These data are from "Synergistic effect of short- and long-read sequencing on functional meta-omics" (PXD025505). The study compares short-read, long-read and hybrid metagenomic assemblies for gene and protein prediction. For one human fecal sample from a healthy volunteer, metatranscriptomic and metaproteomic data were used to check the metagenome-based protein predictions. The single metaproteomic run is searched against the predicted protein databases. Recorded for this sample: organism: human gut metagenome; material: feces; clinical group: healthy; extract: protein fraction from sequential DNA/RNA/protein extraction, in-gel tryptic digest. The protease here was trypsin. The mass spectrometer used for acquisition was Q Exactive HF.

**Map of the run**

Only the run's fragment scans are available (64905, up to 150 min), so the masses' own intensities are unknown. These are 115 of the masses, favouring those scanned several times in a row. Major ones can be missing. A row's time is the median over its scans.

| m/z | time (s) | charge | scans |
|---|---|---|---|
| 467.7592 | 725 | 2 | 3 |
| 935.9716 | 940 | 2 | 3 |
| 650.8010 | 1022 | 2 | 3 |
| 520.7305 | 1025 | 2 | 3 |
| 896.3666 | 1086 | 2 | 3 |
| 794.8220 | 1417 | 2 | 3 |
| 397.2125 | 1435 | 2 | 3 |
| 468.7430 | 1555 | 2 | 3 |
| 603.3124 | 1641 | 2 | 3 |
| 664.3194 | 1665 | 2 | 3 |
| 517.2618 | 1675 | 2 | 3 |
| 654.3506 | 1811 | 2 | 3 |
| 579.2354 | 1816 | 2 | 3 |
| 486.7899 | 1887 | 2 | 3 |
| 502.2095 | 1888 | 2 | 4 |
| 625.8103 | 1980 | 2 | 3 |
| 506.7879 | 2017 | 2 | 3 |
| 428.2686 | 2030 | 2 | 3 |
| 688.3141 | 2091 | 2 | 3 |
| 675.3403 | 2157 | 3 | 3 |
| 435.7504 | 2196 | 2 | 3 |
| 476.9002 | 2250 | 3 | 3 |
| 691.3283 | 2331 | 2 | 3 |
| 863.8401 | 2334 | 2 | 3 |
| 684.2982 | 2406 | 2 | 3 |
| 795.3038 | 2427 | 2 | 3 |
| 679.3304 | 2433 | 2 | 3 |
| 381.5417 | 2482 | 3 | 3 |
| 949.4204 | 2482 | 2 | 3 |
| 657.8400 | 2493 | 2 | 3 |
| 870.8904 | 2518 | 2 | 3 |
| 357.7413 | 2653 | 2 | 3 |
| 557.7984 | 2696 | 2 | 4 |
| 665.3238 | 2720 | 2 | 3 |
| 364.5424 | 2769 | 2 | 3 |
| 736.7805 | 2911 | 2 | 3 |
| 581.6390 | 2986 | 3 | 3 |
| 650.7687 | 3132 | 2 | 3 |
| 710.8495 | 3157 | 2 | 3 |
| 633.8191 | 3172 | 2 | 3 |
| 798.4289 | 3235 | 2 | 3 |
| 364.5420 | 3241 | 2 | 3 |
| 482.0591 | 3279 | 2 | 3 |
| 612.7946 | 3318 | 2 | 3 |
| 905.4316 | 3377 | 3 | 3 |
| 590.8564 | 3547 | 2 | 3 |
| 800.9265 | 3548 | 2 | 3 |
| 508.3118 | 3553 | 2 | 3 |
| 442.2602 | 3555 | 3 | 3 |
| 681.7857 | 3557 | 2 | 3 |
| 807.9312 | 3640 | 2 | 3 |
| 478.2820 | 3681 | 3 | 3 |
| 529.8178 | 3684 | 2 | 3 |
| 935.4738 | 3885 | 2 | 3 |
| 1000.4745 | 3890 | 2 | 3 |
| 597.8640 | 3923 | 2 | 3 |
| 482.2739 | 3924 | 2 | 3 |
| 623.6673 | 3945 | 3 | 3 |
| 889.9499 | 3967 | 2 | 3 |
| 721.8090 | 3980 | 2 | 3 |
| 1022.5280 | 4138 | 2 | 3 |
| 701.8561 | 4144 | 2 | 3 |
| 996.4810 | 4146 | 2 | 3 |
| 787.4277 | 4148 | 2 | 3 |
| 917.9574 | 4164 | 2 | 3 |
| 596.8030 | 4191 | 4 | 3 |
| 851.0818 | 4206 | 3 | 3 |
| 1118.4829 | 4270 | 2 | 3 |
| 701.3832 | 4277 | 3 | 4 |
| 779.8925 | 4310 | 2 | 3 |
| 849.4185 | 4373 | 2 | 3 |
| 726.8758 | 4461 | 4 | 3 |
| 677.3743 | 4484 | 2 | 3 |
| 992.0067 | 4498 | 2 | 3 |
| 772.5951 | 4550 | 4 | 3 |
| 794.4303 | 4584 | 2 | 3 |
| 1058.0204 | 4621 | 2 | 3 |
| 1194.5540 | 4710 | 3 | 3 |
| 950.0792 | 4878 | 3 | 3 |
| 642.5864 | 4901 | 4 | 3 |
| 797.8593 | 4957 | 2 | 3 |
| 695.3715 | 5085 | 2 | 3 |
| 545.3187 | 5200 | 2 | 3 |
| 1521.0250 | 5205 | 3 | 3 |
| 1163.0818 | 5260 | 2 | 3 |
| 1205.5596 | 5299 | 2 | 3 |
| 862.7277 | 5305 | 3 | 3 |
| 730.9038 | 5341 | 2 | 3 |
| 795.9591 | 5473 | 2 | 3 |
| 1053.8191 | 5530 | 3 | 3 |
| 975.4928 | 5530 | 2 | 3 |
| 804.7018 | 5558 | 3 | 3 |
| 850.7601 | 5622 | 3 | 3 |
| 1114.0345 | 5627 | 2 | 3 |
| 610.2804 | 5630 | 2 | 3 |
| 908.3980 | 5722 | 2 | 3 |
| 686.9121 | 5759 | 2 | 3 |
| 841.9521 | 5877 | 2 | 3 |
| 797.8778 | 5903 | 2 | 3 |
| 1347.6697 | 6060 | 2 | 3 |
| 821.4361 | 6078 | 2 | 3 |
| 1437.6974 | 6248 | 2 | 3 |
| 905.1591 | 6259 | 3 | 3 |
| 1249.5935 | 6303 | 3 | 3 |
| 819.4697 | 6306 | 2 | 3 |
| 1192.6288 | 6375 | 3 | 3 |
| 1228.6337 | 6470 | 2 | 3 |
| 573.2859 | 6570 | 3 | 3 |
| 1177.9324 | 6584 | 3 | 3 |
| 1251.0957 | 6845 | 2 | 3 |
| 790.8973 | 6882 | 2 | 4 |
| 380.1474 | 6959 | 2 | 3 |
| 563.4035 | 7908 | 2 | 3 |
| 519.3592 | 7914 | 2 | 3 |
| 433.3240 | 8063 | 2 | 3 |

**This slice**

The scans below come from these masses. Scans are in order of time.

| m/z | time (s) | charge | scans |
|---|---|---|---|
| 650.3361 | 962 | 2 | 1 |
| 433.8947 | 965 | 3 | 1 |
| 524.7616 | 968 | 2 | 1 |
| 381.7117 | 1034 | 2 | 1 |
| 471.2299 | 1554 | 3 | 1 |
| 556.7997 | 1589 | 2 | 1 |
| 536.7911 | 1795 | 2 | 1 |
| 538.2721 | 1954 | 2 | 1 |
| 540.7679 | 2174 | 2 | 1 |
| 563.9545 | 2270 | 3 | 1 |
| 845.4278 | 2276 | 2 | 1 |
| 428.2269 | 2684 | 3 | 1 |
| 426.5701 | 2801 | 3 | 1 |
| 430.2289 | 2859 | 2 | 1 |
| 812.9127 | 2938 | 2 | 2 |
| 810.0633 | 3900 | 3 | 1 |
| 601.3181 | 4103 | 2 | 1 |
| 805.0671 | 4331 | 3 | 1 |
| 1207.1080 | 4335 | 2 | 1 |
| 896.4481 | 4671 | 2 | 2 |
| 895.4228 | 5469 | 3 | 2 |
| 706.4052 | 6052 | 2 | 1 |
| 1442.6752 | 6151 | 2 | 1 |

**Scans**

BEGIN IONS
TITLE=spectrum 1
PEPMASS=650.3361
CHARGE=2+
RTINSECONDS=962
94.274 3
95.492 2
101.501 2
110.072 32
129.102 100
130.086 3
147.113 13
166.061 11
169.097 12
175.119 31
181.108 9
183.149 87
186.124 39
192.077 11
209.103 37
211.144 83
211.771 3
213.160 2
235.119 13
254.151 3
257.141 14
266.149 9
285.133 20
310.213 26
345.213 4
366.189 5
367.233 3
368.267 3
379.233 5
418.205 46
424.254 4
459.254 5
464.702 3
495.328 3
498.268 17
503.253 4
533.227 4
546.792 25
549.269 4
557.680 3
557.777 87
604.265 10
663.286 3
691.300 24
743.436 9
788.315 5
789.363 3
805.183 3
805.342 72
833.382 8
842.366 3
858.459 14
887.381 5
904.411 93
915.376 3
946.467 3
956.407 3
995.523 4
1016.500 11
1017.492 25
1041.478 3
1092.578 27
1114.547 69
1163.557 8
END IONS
Possible peptides:
1. GKPIVNSADAGDR | 0.99
Marked peaks: 175.119 -> y1, 418.205 -> y4, 533.227 -> y5, 604.265 -> y6, 691.300 -> y7, 805.342 -> y8, 904.411 -> y9, 1017.492 -> y10, 1114.547 -> y11, 557.777 -> y11^2, 186.124 -> b2, 495.328 -> b5, 788.315 -> y8-NH3, 887.381 -> y9-NH3, 549.269 -> y11-NH3^2, 169.097 -> b2-NH3, 266.149 -> b3-NH3, 379.233 -> b4-NH3, 183.149 -> int(PI-CO), 211.144 -> int(PI), 213.160 -> int(IV), 310.213 -> int(PIV), 424.254 -> int(PIVN)

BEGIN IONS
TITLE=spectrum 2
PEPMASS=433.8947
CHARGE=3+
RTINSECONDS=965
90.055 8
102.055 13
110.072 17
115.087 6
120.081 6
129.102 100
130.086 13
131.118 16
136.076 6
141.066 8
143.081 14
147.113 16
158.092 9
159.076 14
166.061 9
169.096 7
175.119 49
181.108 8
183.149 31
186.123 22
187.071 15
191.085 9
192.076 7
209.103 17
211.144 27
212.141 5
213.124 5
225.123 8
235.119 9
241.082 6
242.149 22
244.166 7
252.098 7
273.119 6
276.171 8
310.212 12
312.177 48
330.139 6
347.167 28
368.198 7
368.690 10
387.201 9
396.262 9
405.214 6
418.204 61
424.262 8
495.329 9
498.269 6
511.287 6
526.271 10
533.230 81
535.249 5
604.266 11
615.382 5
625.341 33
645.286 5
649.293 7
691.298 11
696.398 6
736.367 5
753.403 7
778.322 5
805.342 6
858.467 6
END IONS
The same neutral mass as scan 1, at another charge and at about the same time. Shared peaks include that scan's b2, b5, y1, y4, y5, y6, y7 and y8.
Possible peptides:
1. GKPIVNSADAGDR | 0.99
Marked peaks: 175.119 -> y1, 347.167 -> y3, 418.204 -> y4, 533.230 -> y5, 604.266 -> y6, 691.298 -> y7, 805.342 -> y8, 186.123 -> b2, 396.262 -> b4, 495.329 -> b5, 696.398 -> b7, 158.092 -> y1-NH3, 273.119 -> y2-NH3, 330.139 -> y3-NH3, 169.096 -> b2-NH3, 310.212 -> int(PIV), 511.287 -> int(PIVNS)

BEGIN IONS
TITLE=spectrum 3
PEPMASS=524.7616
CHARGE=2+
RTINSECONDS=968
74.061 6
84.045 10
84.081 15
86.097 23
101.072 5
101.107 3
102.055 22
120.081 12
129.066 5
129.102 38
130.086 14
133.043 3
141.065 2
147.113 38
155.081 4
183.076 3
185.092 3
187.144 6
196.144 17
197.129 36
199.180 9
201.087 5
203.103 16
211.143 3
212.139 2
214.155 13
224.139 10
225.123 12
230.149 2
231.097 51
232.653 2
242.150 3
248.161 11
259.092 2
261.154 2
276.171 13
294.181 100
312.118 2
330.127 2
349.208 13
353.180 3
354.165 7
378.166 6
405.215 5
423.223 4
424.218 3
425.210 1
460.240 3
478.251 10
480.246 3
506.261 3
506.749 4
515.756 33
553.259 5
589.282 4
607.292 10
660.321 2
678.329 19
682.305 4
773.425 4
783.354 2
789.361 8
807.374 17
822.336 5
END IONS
Possible peptides:
1. QLEAEETTK | 0.99
Marked peaks: 147.113 -> y1, 248.161 -> y2, 349.208 -> y3, 478.251 -> y4, 607.292 -> y5, 678.329 -> y6, 807.374 -> y7, 242.150 -> b2, 129.102 -> y1-H2O, 130.086 -> y1-NH3, 230.149 -> y2-H2O, 460.240 -> y4-H2O, 589.282 -> y5-H2O, 660.321 -> y6-H2O, 789.361 -> y7-H2O, 224.139 -> b2-H2O, 225.123 -> b2-NH3, 353.180 -> b3-H2O, 354.165 -> b3-NH3, 424.218 -> b4-H2O, 553.259 -> b5-H2O, 682.305 -> b6-H2O, 783.354 -> b7-H2O, 101.072 -> a1, 214.155 -> a2, 515.756 -> precursor-H2O^2, 312.118 -> int(EAE-H2O), 330.127 -> int(EAE), 74.061 -> Imm-T, 84.045 -> Imm-E-H2O, 84.081 -> Imm-K-NH3, 86.097 -> Imm-L/I, 101.107 -> Imm-K, 102.055 -> Imm-E

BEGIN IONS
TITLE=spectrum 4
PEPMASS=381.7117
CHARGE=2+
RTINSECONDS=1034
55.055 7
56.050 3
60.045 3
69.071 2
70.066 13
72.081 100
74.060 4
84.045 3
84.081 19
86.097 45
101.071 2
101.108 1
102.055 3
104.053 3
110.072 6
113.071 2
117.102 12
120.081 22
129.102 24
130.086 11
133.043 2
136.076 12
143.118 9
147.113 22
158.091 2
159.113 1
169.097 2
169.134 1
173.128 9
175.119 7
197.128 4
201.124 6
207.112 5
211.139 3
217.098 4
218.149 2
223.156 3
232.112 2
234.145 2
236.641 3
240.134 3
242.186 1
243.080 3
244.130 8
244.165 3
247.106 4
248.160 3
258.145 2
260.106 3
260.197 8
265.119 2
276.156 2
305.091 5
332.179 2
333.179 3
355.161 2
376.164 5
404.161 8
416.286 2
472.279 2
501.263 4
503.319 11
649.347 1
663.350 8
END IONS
Possible peptides:
1. VC(+57.02)SGVIK | 0.99
Marked peaks: 147.113 -> y1, 260.197 -> y2, 416.286 -> y4, 503.319 -> y5, 663.350 -> y6, 332.179 -> y6^2, 260.106 -> b2, 404.161 -> b4, 129.102 -> y1-H2O, 130.086 -> y1-NH3, 242.186 -> y2-H2O, 232.112 -> a2, 376.164 -> a4, 244.130 -> int(SGV), 305.091 -> int(C(+57.02)SG), 60.045 -> Imm-S, 72.081 -> Imm-V, 84.081 -> Imm-K-NH3, 86.097 -> Imm-L/I, 101.108 -> Imm-K, 133.043 -> Imm-C(cam)

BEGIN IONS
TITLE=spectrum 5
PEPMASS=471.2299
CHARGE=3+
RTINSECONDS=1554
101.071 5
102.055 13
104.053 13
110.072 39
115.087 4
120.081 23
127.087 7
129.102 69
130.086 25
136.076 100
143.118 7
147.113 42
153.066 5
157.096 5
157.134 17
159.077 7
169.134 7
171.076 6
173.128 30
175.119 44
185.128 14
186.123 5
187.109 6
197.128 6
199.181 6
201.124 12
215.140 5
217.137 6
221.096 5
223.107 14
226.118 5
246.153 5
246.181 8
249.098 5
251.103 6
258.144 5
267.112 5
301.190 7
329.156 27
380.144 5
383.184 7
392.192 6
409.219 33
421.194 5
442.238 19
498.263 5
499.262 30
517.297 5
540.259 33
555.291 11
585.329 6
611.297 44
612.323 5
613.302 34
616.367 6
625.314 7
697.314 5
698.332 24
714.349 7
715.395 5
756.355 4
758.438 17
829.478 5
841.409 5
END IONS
Possible peptides:
1. RGDIGNTSAMYAR | 0.99
Marked peaks: 175.119 -> y1, 246.153 -> y2, 409.219 -> y3, 540.259 -> y4, 611.297 -> y5, 698.332 -> y6, 329.156 -> b3, 442.238 -> b4, 499.262 -> b5, 613.302 -> b6, 714.349 -> b7, 392.192 -> y3-NH3, 159.077 -> int(SA), 104.053 -> Imm-M, 136.076 -> Imm-Y

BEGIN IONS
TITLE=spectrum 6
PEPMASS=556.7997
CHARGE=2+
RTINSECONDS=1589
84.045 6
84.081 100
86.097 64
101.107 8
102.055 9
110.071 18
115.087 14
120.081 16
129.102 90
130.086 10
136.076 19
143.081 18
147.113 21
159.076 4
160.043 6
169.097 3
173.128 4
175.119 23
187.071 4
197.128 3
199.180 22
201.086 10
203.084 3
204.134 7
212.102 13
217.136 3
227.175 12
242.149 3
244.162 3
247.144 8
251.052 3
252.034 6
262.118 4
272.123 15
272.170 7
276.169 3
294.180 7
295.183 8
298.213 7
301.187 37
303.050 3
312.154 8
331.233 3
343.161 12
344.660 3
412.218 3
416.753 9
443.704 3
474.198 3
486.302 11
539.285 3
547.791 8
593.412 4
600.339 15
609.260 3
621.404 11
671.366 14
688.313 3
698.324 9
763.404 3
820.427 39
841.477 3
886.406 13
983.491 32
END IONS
Possible peptides:
1. KYGYNPITR isolated at M+1 | 0.99
Marked peaks: 175.119 -> y1, 276.169 -> y2, 486.302 -> y4, 600.339 -> y5, 763.404 -> y6, 820.427 -> y7, 983.491 -> y8, 609.260 -> b5-NH3, 101.107 -> a1, 547.791 -> precursor-NH3^2, 84.081 -> Imm-K-NH3, 86.097 -> Imm-L/I, 136.076 -> Imm-Y

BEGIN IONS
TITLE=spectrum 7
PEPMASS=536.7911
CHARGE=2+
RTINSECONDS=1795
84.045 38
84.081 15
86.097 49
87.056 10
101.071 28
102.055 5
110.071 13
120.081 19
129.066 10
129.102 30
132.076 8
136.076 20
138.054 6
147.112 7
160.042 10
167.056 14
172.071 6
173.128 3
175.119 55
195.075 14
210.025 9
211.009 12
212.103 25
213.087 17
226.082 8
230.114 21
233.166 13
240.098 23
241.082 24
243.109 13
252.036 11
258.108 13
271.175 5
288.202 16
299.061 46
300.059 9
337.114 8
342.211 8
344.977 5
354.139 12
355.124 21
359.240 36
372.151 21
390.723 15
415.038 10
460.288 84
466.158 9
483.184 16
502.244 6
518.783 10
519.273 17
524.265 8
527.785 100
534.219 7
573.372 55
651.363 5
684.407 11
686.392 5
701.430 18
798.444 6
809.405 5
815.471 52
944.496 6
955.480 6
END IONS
Possible peptides:
1. QENQLTAIR | 0.99
Marked peaks: 175.119 -> y1, 288.202 -> y2, 359.240 -> y3, 460.288 -> y4, 573.372 -> y5, 701.430 -> y6, 815.471 -> y7, 258.108 -> b2, 372.151 -> b3, 271.175 -> y2-NH3, 342.211 -> y3-NH3, 684.407 -> y6-NH3, 798.444 -> y7-NH3, 240.098 -> b2-H2O, 241.082 -> b2-NH3, 354.139 -> b3-H2O, 355.124 -> b3-NH3, 483.184 -> b4-NH3, 101.071 -> a1, 230.114 -> a2, 527.785 -> precursor-H2O^2, 243.109 -> int(NQ), 84.045 -> Imm-E-H2O, 86.097 -> Imm-L/I, 87.056 -> Imm-N, 102.055 -> Imm-E

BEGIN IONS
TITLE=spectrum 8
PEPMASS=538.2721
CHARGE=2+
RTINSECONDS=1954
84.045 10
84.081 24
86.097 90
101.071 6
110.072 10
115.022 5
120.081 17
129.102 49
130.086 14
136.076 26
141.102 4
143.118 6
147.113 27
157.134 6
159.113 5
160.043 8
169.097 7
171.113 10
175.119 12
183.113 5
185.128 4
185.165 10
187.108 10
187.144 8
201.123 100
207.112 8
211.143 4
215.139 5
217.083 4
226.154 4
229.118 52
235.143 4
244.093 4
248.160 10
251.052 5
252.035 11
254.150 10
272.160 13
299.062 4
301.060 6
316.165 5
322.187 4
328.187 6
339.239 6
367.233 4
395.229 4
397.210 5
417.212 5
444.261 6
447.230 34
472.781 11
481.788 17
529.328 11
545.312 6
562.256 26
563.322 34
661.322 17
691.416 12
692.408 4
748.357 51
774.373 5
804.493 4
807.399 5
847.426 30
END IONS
Possible peptides:
1. DIVSVDGSQR | 0.99
Marked peaks: 175.119 -> y1, 447.230 -> y4, 562.256 -> y5, 661.322 -> y6, 748.357 -> y7, 847.426 -> y8, 229.118 -> b2, 328.187 -> b3, 397.210 -> b4-H2O, 201.123 -> a2, 159.113 -> int(VS-CO), 169.097 -> int(VS-H2O), 187.108 -> int(VS), 84.045 -> Imm-Q-NH3, 86.097 -> Imm-L/I, 101.071 -> Imm-Q
Probably co-isolated: LGTLKPAFTK/2 at m/z 538.33, with 147.113 -> y1, 171.113 -> b2, 248.160 -> y2, 272.160 -> b3, 395.229 -> y3, 563.322 -> y5, 691.416 -> y6, 804.493 -> y7

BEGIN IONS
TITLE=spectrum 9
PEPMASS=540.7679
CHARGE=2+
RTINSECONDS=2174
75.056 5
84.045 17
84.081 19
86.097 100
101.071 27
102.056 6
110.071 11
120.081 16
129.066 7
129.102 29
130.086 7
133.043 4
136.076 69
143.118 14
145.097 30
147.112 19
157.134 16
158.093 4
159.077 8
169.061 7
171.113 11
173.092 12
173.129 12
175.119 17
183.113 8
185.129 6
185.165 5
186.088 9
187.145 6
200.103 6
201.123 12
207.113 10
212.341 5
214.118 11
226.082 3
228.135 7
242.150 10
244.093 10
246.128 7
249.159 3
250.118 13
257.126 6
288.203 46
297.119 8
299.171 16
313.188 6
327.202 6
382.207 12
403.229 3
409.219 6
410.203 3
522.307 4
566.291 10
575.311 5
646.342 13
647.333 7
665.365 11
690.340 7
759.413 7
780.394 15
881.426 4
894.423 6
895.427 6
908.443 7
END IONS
Possible peptides:
1. TAQDVYDIR | 0.99
Marked peaks: 175.119 -> y1, 288.203 -> y2, 403.229 -> y3, 566.291 -> y4, 665.365 -> y5, 780.394 -> y6, 908.443 -> y7, 173.092 -> b2, 158.093 -> y1-NH3, 145.097 -> a2, 84.045 -> Imm-Q-NH3, 86.097 -> Imm-L/I, 101.071 -> Imm-Q, 136.076 -> Imm-Y

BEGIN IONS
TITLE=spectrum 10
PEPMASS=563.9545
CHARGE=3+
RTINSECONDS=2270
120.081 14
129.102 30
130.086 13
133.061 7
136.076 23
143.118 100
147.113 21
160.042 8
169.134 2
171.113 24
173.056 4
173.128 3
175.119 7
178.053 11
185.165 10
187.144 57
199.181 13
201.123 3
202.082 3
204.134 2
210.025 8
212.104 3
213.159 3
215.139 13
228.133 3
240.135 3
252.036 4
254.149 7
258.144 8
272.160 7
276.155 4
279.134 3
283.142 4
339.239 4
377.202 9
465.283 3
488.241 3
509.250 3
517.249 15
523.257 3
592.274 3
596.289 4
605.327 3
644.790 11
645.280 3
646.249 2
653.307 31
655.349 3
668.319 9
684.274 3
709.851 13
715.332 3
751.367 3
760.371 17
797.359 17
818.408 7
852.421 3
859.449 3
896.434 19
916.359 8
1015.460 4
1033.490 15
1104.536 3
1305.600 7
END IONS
Possible peptides:
1. GITINSAHVEYQTEK | 0.99
Marked peaks: 147.113 -> y1, 276.155 -> y2, 377.202 -> y3, 668.319 -> y5, 797.359 -> y6, 896.434 -> y7, 1033.490 -> y8, 517.249 -> y8^2, 1104.536 -> y9, 596.289 -> y10^2, 1305.600 -> y11, 653.307 -> y11^2, 709.851 -> y12^2, 760.371 -> y13^2, 171.113 -> b2, 272.160 -> b3, 129.102 -> y1-H2O, 130.086 -> y1-NH3, 258.144 -> y2-H2O, 644.790 -> y11-NH3^2, 751.367 -> y13-H2O^2, 254.149 -> b3-H2O, 143.118 -> a2, 187.144 -> int(IT-CO), 202.082 -> int(NS), 215.139 -> int(IT), 228.133 -> int(IN), 136.076 -> Imm-Y

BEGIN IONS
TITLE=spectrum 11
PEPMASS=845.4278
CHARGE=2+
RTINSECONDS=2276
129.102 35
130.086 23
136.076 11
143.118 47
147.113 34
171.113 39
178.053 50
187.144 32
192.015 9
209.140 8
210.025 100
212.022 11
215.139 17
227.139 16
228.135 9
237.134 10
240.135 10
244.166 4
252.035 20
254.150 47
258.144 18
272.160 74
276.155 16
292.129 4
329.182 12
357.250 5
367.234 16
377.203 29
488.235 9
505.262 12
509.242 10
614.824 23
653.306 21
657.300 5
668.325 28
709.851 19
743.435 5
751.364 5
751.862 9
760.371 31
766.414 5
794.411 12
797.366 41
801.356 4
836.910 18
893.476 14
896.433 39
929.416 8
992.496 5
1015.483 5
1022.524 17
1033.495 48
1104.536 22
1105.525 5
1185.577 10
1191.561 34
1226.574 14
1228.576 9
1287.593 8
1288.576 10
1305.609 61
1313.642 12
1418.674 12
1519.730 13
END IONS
Same neutral mass as scan 10, at another charge and at about the same time. The peaks in common include that scan's y6, y7, y8, y9, y11, y11^2, y12^2 and y13^2.
Possible peptides:
1. GITINSAHVEYQTEK | 0.99
Marked peaks: 147.113 -> y1, 276.155 -> y2, 377.203 -> y3, 505.262 -> y4, 668.325 -> y5, 797.366 -> y6, 896.433 -> y7, 1033.495 -> y8, 1104.536 -> y9, 1191.561 -> y10, 1305.609 -> y11, 653.306 -> y11^2, 1418.674 -> y12, 709.851 -> y12^2, 1519.730 -> y13, 760.371 -> y13^2, 171.113 -> b2, 272.160 -> b3, 794.411 -> b8, 893.476 -> b9, 1022.524 -> b10, 1185.577 -> b11, 1313.642 -> b12, 129.102 -> y1-H2O, 130.086 -> y1-NH3, 258.144 -> y2-H2O, 488.235 -> y4-NH3, 1015.483 -> y8-H2O, 1287.593 -> y11-H2O, 1288.576 -> y11-NH3, 751.364 -> y13-H2O^2, 751.862 -> y13-NH3^2, 254.150 -> b3-H2O, 367.234 -> b4-H2O, 143.118 -> a2, 244.166 -> a3, 766.414 -> a8, 836.910 -> precursor-NH3^2, 187.144 -> int(IT-CO), 209.140 -> int(HV-CO), 215.139 -> int(IT), 228.135 -> int(IN), 237.134 -> int(HV), 292.129 -> int(YQ), 329.182 -> int(TIN), 136.076 -> Imm-Y

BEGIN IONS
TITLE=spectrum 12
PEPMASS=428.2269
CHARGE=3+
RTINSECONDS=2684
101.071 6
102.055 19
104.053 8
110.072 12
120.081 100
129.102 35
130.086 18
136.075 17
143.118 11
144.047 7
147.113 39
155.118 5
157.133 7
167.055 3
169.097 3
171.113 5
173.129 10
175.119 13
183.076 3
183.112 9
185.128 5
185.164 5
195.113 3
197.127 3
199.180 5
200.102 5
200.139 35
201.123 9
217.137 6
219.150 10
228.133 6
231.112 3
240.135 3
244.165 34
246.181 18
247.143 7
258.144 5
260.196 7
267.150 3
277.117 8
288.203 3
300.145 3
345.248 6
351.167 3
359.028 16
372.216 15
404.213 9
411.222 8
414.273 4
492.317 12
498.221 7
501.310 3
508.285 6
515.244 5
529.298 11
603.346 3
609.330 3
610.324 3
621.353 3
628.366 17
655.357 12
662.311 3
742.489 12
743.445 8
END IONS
Possible peptides:
1. KEEQFEFVVK | 0.99
Marked peaks: 147.113 -> y1, 246.181 -> y2, 345.248 -> y3, 173.129 -> y3^2, 492.317 -> y4, 621.353 -> y5, 258.144 -> b2, 515.244 -> b4, 662.311 -> b5, 129.102 -> y1-H2O, 130.086 -> y1-NH3, 603.346 -> y5-H2O, 240.135 -> b2-H2O, 498.221 -> b4-NH3, 101.071 -> Imm-Q, 102.055 -> Imm-E, 120.081 -> Imm-F

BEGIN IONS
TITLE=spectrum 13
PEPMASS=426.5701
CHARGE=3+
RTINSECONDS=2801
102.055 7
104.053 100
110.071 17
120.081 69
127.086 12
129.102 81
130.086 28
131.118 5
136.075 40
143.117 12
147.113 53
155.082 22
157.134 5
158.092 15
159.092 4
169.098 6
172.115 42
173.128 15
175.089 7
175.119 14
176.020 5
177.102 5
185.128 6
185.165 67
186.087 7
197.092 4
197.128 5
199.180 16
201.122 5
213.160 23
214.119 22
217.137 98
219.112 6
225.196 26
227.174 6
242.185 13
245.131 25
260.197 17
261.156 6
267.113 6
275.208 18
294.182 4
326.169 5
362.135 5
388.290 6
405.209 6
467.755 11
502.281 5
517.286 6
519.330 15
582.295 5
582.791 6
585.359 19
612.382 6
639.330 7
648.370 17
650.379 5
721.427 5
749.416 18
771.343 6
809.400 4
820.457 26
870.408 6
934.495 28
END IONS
Possible peptides:
1. MLVNATEMLKK | 0.99
Marked peaks: 147.113 -> y1, 275.208 -> y2, 388.290 -> y3, 519.330 -> y4, 648.370 -> y5, 749.416 -> y6, 820.457 -> y7, 934.495 -> y8, 467.755 -> y8^2, 517.286 -> y9^2, 245.131 -> b2, 129.102 -> y1-H2O, 130.086 -> y1-NH3, 217.137 -> a2, 362.135 -> int(TEM), 102.055 -> Imm-E, 104.053 -> Imm-M

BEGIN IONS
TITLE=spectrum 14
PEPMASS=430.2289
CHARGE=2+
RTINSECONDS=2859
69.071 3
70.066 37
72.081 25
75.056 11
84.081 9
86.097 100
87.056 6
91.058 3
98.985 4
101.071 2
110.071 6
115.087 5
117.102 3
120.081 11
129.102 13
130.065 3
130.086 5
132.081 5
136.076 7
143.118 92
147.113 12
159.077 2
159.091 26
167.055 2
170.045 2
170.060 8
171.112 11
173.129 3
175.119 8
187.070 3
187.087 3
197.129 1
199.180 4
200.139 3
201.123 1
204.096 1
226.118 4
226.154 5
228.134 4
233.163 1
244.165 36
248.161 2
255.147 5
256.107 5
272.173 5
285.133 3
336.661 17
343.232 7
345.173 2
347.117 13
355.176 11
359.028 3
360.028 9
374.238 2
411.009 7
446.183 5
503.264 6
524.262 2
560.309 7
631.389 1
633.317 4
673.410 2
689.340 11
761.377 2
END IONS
Possible peptides:
1. GIWC(+57.02)VPK | 0.95
Marked peaks: 147.113 -> y1, 244.165 -> y2, 343.232 -> y3, 503.264 -> y4, 689.340 -> y5, 345.173 -> y5^2, 171.112 -> b2, 129.102 -> y1-H2O, 130.086 -> y1-NH3, 226.154 -> y2-H2O, 336.661 -> y5-NH3^2, 143.118 -> a2, 197.129 -> int(VP), 347.117 -> int(WC(+57.02)), 446.183 -> int(WC(+57.02)V), 70.066 -> Imm-P, 72.081 -> Imm-V, 84.081 -> Imm-K-NH3, 86.097 -> Imm-L/I, 159.091 -> Imm-W

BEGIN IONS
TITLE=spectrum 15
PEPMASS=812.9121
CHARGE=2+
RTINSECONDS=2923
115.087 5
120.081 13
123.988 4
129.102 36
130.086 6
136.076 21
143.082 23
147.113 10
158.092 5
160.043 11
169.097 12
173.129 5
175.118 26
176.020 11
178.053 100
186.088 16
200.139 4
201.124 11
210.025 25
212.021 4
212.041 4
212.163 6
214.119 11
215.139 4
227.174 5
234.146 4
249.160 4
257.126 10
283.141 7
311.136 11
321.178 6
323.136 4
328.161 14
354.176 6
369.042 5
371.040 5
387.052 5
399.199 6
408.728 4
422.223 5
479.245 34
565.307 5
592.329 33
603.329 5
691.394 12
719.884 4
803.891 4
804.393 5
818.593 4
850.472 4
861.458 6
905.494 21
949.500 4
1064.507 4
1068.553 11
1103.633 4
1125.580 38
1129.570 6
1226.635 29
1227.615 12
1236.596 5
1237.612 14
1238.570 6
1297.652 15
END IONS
Possible peptides:
1. AAANATGYDVVLGTSSK | 0.99
Marked peaks: 147.113 -> y1, 234.146 -> y2, 321.178 -> y3, 422.223 -> y4, 479.245 -> y5, 592.329 -> y6, 691.394 -> y7, 905.494 -> y9, 1068.553 -> y10, 1125.580 -> y11, 1226.635 -> y12, 1297.652 -> y13, 143.082 -> b2, 214.119 -> b3, 328.161 -> b4, 399.199 -> b5, 129.102 -> y1-H2O, 130.086 -> y1-NH3, 311.136 -> b4-NH3, 115.087 -> a2, 804.393 -> precursor-NH3^2, 158.092 -> int(AN-CO), 186.088 -> int(AN), 257.126 -> int(AAN), 136.076 -> Imm-Y

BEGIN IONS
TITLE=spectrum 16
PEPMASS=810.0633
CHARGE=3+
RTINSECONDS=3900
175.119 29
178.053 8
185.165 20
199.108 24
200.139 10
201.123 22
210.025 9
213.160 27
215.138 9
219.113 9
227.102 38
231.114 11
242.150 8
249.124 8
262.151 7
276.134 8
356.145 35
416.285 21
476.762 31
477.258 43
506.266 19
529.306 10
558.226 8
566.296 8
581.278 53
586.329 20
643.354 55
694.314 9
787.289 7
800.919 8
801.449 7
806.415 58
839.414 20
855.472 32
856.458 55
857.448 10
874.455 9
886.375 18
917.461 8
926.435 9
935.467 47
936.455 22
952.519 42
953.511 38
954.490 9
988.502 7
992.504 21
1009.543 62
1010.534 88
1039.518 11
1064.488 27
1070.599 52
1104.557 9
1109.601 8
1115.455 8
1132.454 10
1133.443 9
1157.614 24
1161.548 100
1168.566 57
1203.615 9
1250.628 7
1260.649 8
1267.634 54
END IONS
Possible peptides:
1. AIEM(+15.99)QLHSLEVPEEYGGPGLSR | 0.98
Marked peaks: 175.119 -> y1, 262.151 -> y2, 529.306 -> y5, 586.329 -> y6, 643.354 -> y7, 806.415 -> y8, 935.467 -> y9, 1064.488 -> y10, 1161.548 -> y11, 581.278 -> y11^2, 839.414 -> b7, 926.435 -> b8, 1039.518 -> b9, 1168.566 -> b10, 1267.634 -> b11, 917.461 -> y9-H2O, 1250.628 -> b11-NH3, 356.145 -> int(PEE)
Probably co-isolated: QFQNGNDVNDWVGPPNNNGVIK/3 at m/z 809.39, with 276.134 -> b2, 416.285 -> y4, 855.472 -> y8, 952.519 -> y9, 1009.543 -> y10

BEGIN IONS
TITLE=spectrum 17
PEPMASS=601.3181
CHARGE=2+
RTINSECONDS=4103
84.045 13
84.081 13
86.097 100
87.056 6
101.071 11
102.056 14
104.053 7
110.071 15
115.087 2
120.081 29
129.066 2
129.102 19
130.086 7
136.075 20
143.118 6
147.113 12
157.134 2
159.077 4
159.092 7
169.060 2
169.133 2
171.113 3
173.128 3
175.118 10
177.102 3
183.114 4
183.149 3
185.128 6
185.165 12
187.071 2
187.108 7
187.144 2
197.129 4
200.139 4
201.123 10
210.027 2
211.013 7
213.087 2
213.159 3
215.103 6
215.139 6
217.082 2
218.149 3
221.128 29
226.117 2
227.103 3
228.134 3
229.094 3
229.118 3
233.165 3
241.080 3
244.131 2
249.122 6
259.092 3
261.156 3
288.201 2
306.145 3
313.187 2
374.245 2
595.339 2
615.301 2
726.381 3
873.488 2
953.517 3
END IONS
Possible peptides:
1. TFGAVMTTFVK | 0.99
Marked peaks: 147.113 -> y1, 595.339 -> y5, 726.381 -> y6, 953.517 -> y9, 249.122 -> b2, 306.145 -> b3, 129.102 -> y1-H2O, 130.086 -> y1-NH3, 221.128 -> a2, 228.134 -> int(GAV), 84.081 -> Imm-K-NH3, 104.053 -> Imm-M, 120.081 -> Imm-F

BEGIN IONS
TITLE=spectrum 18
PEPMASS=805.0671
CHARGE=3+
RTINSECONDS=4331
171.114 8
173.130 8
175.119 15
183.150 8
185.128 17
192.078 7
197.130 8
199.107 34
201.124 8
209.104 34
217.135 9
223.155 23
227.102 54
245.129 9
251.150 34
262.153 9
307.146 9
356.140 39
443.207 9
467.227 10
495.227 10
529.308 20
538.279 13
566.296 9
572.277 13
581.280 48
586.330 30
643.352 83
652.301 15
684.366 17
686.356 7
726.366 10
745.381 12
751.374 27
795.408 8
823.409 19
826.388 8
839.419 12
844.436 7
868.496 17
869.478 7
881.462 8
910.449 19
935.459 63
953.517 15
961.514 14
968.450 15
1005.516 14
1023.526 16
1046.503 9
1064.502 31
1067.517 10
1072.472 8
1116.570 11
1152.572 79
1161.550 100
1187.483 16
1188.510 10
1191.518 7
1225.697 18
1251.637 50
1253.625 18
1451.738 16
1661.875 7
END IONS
Possible peptides:
1. AIEMQLHSLEVPEEYGGPGLSR isolated at M+1 | 0.99
Marked peaks: 175.119 -> y1, 262.153 -> y2, 529.308 -> y5, 586.330 -> y6, 643.352 -> y7, 935.459 -> y9, 1064.502 -> y10, 1161.550 -> y11, 581.280 -> y11^2, 185.128 -> b2, 686.356 -> b6, 823.409 -> b7, 910.449 -> b8, 1023.526 -> b9, 1152.572 -> b10, 1251.637 -> b11, 1046.503 -> y10-H2O, 572.277 -> y11-H2O^2, 1005.516 -> b9-H2O, 1067.517 -> b20-NH3^2, 171.114 -> int(GL), 173.130 -> int(SL-CO), 197.130 -> int(VP), 199.107 -> int(PE-CO), 201.124 -> int(SL), 223.155 -> int(LH-CO), 227.102 -> int(PE), 251.150 -> int(LH), 467.227 -> int(HSLE)

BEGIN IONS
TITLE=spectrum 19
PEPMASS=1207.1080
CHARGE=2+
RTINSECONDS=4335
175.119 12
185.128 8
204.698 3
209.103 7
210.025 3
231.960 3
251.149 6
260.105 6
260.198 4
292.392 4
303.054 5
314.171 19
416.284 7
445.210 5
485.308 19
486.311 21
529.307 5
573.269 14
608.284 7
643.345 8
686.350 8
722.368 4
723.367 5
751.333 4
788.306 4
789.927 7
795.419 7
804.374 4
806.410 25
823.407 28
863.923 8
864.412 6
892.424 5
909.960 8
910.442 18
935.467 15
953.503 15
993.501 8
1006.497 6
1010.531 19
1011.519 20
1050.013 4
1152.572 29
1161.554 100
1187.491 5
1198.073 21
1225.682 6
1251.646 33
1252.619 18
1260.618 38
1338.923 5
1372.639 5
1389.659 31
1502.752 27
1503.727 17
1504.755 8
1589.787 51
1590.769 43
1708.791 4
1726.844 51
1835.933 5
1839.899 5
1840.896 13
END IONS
Possible peptides:
1. AIEMQLHSLEVPEEYGGPGLSR isolated at M+1 | 0.99
Marked peaks: 175.119 -> y1, 529.307 -> y5, 643.345 -> y7, 806.410 -> y8, 935.467 -> y9, 1161.554 -> y11, 1260.618 -> y12, 1389.659 -> y13, 1502.752 -> y14, 1589.787 -> y15, 1726.844 -> y16, 863.923 -> y16^2, 1839.899 -> y17, 1050.013 -> y19^2, 185.128 -> b2, 314.171 -> b3, 445.210 -> b4, 573.269 -> b5, 686.350 -> b6, 823.407 -> b7, 910.442 -> b8, 1152.572 -> b10, 1251.646 -> b11, 1372.639 -> y13-NH3, 892.424 -> b8-H2O, 1006.497 -> b9-NH3, 795.419 -> a7, 1198.073 -> precursor-NH3^2, 251.149 -> int(LH), 260.105 -> int(MQ), 1840.896 -> y17 13C

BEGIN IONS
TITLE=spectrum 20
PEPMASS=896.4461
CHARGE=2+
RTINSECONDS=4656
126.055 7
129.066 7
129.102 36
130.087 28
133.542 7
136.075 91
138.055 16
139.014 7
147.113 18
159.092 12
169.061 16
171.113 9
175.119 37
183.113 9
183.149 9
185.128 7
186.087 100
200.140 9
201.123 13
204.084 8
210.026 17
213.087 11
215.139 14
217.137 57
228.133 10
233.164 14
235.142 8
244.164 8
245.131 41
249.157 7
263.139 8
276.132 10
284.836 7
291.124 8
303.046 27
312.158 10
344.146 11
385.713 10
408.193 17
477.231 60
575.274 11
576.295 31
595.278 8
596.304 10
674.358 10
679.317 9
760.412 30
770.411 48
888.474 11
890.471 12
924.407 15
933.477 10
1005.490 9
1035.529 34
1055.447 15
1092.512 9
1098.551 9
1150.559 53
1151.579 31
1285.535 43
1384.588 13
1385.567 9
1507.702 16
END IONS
Possible peptides:
1. GQVDEIDFQALVSNEK | 0.99
Marked peaks: 147.113 -> y1, 477.231 -> y4, 576.295 -> y5, 760.412 -> y7, 888.474 -> y8, 1035.529 -> y9, 1150.559 -> y10, 1507.702 -> y13, 186.087 -> b2, 129.102 -> y1-H2O, 130.087 -> y1-NH3, 169.061 -> b2-NH3

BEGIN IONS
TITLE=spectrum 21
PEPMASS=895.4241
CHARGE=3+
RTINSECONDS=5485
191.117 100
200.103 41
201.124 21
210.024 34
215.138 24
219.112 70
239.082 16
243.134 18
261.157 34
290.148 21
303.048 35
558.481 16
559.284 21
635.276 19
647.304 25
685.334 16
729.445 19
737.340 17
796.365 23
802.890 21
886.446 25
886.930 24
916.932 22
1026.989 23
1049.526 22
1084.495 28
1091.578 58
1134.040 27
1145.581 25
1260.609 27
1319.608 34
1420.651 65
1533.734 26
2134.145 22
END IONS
Possible peptides:
1. AFAQVDGYEVALC(+57.02)DIKQEWAEGGK | 0.99
Marked peaks: 261.157 -> y3, 647.304 -> y6, 1145.581 -> y10, 1260.609 -> y11, 1420.651 -> y12, 1533.734 -> y13, 802.890 -> y14^2, 916.932 -> y16^2, 1026.989 -> y18^2, 1084.495 -> y19^2, 1134.040 -> y20^2, 219.112 -> b2, 290.148 -> b3, 191.117 -> a2, 200.103 -> int(AQ)

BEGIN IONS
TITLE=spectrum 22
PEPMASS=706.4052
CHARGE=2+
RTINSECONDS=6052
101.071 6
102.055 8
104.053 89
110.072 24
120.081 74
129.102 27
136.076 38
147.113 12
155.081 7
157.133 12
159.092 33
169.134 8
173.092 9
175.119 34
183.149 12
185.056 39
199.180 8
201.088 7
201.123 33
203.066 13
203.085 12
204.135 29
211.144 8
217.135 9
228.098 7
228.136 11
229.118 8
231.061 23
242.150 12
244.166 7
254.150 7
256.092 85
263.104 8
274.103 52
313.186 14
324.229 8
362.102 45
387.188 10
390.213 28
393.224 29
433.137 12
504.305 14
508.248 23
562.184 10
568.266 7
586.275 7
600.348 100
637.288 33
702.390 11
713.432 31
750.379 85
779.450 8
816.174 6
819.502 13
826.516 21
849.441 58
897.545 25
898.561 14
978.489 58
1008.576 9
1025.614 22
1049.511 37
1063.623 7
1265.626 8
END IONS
Possible peptides:
1. DSAIQAILPLWGK | 0.90
Marked peaks: 147.113 -> y1, 204.135 -> y2, 390.213 -> y3, 600.348 -> y5, 713.432 -> y6, 826.516 -> y7, 1025.614 -> y9, 203.066 -> b2, 274.103 -> b3, 387.188 -> b4, 129.102 -> y1-H2O, 1008.576 -> y9-NH3, 185.056 -> b2-H2O, 256.092 -> b3-H2O, 568.266 -> b6-H2O, 313.186 -> int(AIQ), 324.229 -> int(ILP), 101.071 -> Imm-Q, 159.092 -> Imm-W

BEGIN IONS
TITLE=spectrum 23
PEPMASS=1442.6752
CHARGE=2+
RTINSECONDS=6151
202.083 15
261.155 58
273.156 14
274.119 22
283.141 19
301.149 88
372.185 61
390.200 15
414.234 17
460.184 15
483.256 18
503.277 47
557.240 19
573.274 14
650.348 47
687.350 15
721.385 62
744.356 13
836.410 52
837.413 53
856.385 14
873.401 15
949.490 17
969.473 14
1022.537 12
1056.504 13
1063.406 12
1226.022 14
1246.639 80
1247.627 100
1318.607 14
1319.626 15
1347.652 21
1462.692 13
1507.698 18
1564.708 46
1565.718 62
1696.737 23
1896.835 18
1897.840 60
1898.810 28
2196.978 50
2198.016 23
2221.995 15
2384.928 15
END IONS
Possible peptides:
1. NSVLC(+57.02)IGEISNMGC(+57.02)TPEAIDAFIENK isolated at M+2 | 0.85
2. NSVLC(+57.02)IGEISN(+0.98)MGC(+57.02)TPEAIDAFIENK isolated at M+1 | 0.10
Marked peaks, assuming the first: 261.155 -> y2, 390.200 -> y3, 503.277 -> y4, 650.348 -> y5, 721.385 -> y6, 836.410 -> y7, 949.490 -> y8, 1246.639 -> y11, 1347.652 -> y12, 1507.698 -> y13, 1564.708 -> y14, 1896.835 -> y17, 202.083 -> b2, 301.149 -> b3, 414.234 -> b4, 687.350 -> b6, 744.356 -> b7, 873.401 -> b8, 1318.607 -> b12, 372.185 -> y3-H2O, 1226.022 -> y22-H2O^2, 283.141 -> b3-H2O, 557.240 -> b5-NH3, 856.385 -> b8-NH3, 969.473 -> b9-NH3, 1056.504 -> b10-NH3, 273.156 -> a3, 274.119 -> int(LC(+57.02)), 460.184 -> int(C(+57.02)IGE), 837.413 -> y7 13C, 1565.718 -> y14 13C, 1897.840 -> y17 13C

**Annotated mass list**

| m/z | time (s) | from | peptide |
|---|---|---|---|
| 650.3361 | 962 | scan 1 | GKPIVNSADAGDR |
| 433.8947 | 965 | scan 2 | GKPIVNSADAGDR |
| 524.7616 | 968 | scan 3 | QLEAEETTK |
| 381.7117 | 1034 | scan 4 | VC(+57.02)SGVIK |
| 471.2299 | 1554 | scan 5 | RGDIGNTSAMYAR |
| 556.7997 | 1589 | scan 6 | KYGYNPITR isolated at M+1 |
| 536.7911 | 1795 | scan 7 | QENQLTAIR |
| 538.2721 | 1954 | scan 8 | DIVSVDGSQR |
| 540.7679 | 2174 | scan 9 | TAQDVYDIR |
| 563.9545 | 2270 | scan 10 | GITINSAHVEYQTEK |
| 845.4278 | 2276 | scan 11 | GITINSAHVEYQTEK |
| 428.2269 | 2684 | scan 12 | KEEQFEFVVK |
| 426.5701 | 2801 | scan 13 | MLVNATEMLKK |
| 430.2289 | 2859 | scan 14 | GIWC(+57.02)VPK |
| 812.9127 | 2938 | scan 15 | AAANATGYDVVLGTSSK |
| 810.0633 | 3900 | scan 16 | AIEM(+15.99)QLHSLEVPEEYGGPGLSR |
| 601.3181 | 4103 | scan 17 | TFGAVMTTFVK |
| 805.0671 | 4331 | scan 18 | AIEMQLHSLEVPEEYGGPGLSR isolated at M+1 |
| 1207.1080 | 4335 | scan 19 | AIEMQLHSLEVPEEYGGPGLSR isolated at M+1 |
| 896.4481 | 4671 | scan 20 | GQVDEIDFQALVSNEK |
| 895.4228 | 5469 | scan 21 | AFAQVDGYEVALC(+57.02)DIKQEWAEGGK |
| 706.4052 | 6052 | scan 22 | DSAIQAILPLWGK |
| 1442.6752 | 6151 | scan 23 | NSVLC(+57.02)IGEISNMGC(+57.02)TPEAIDAFIENK isolated at M+2 |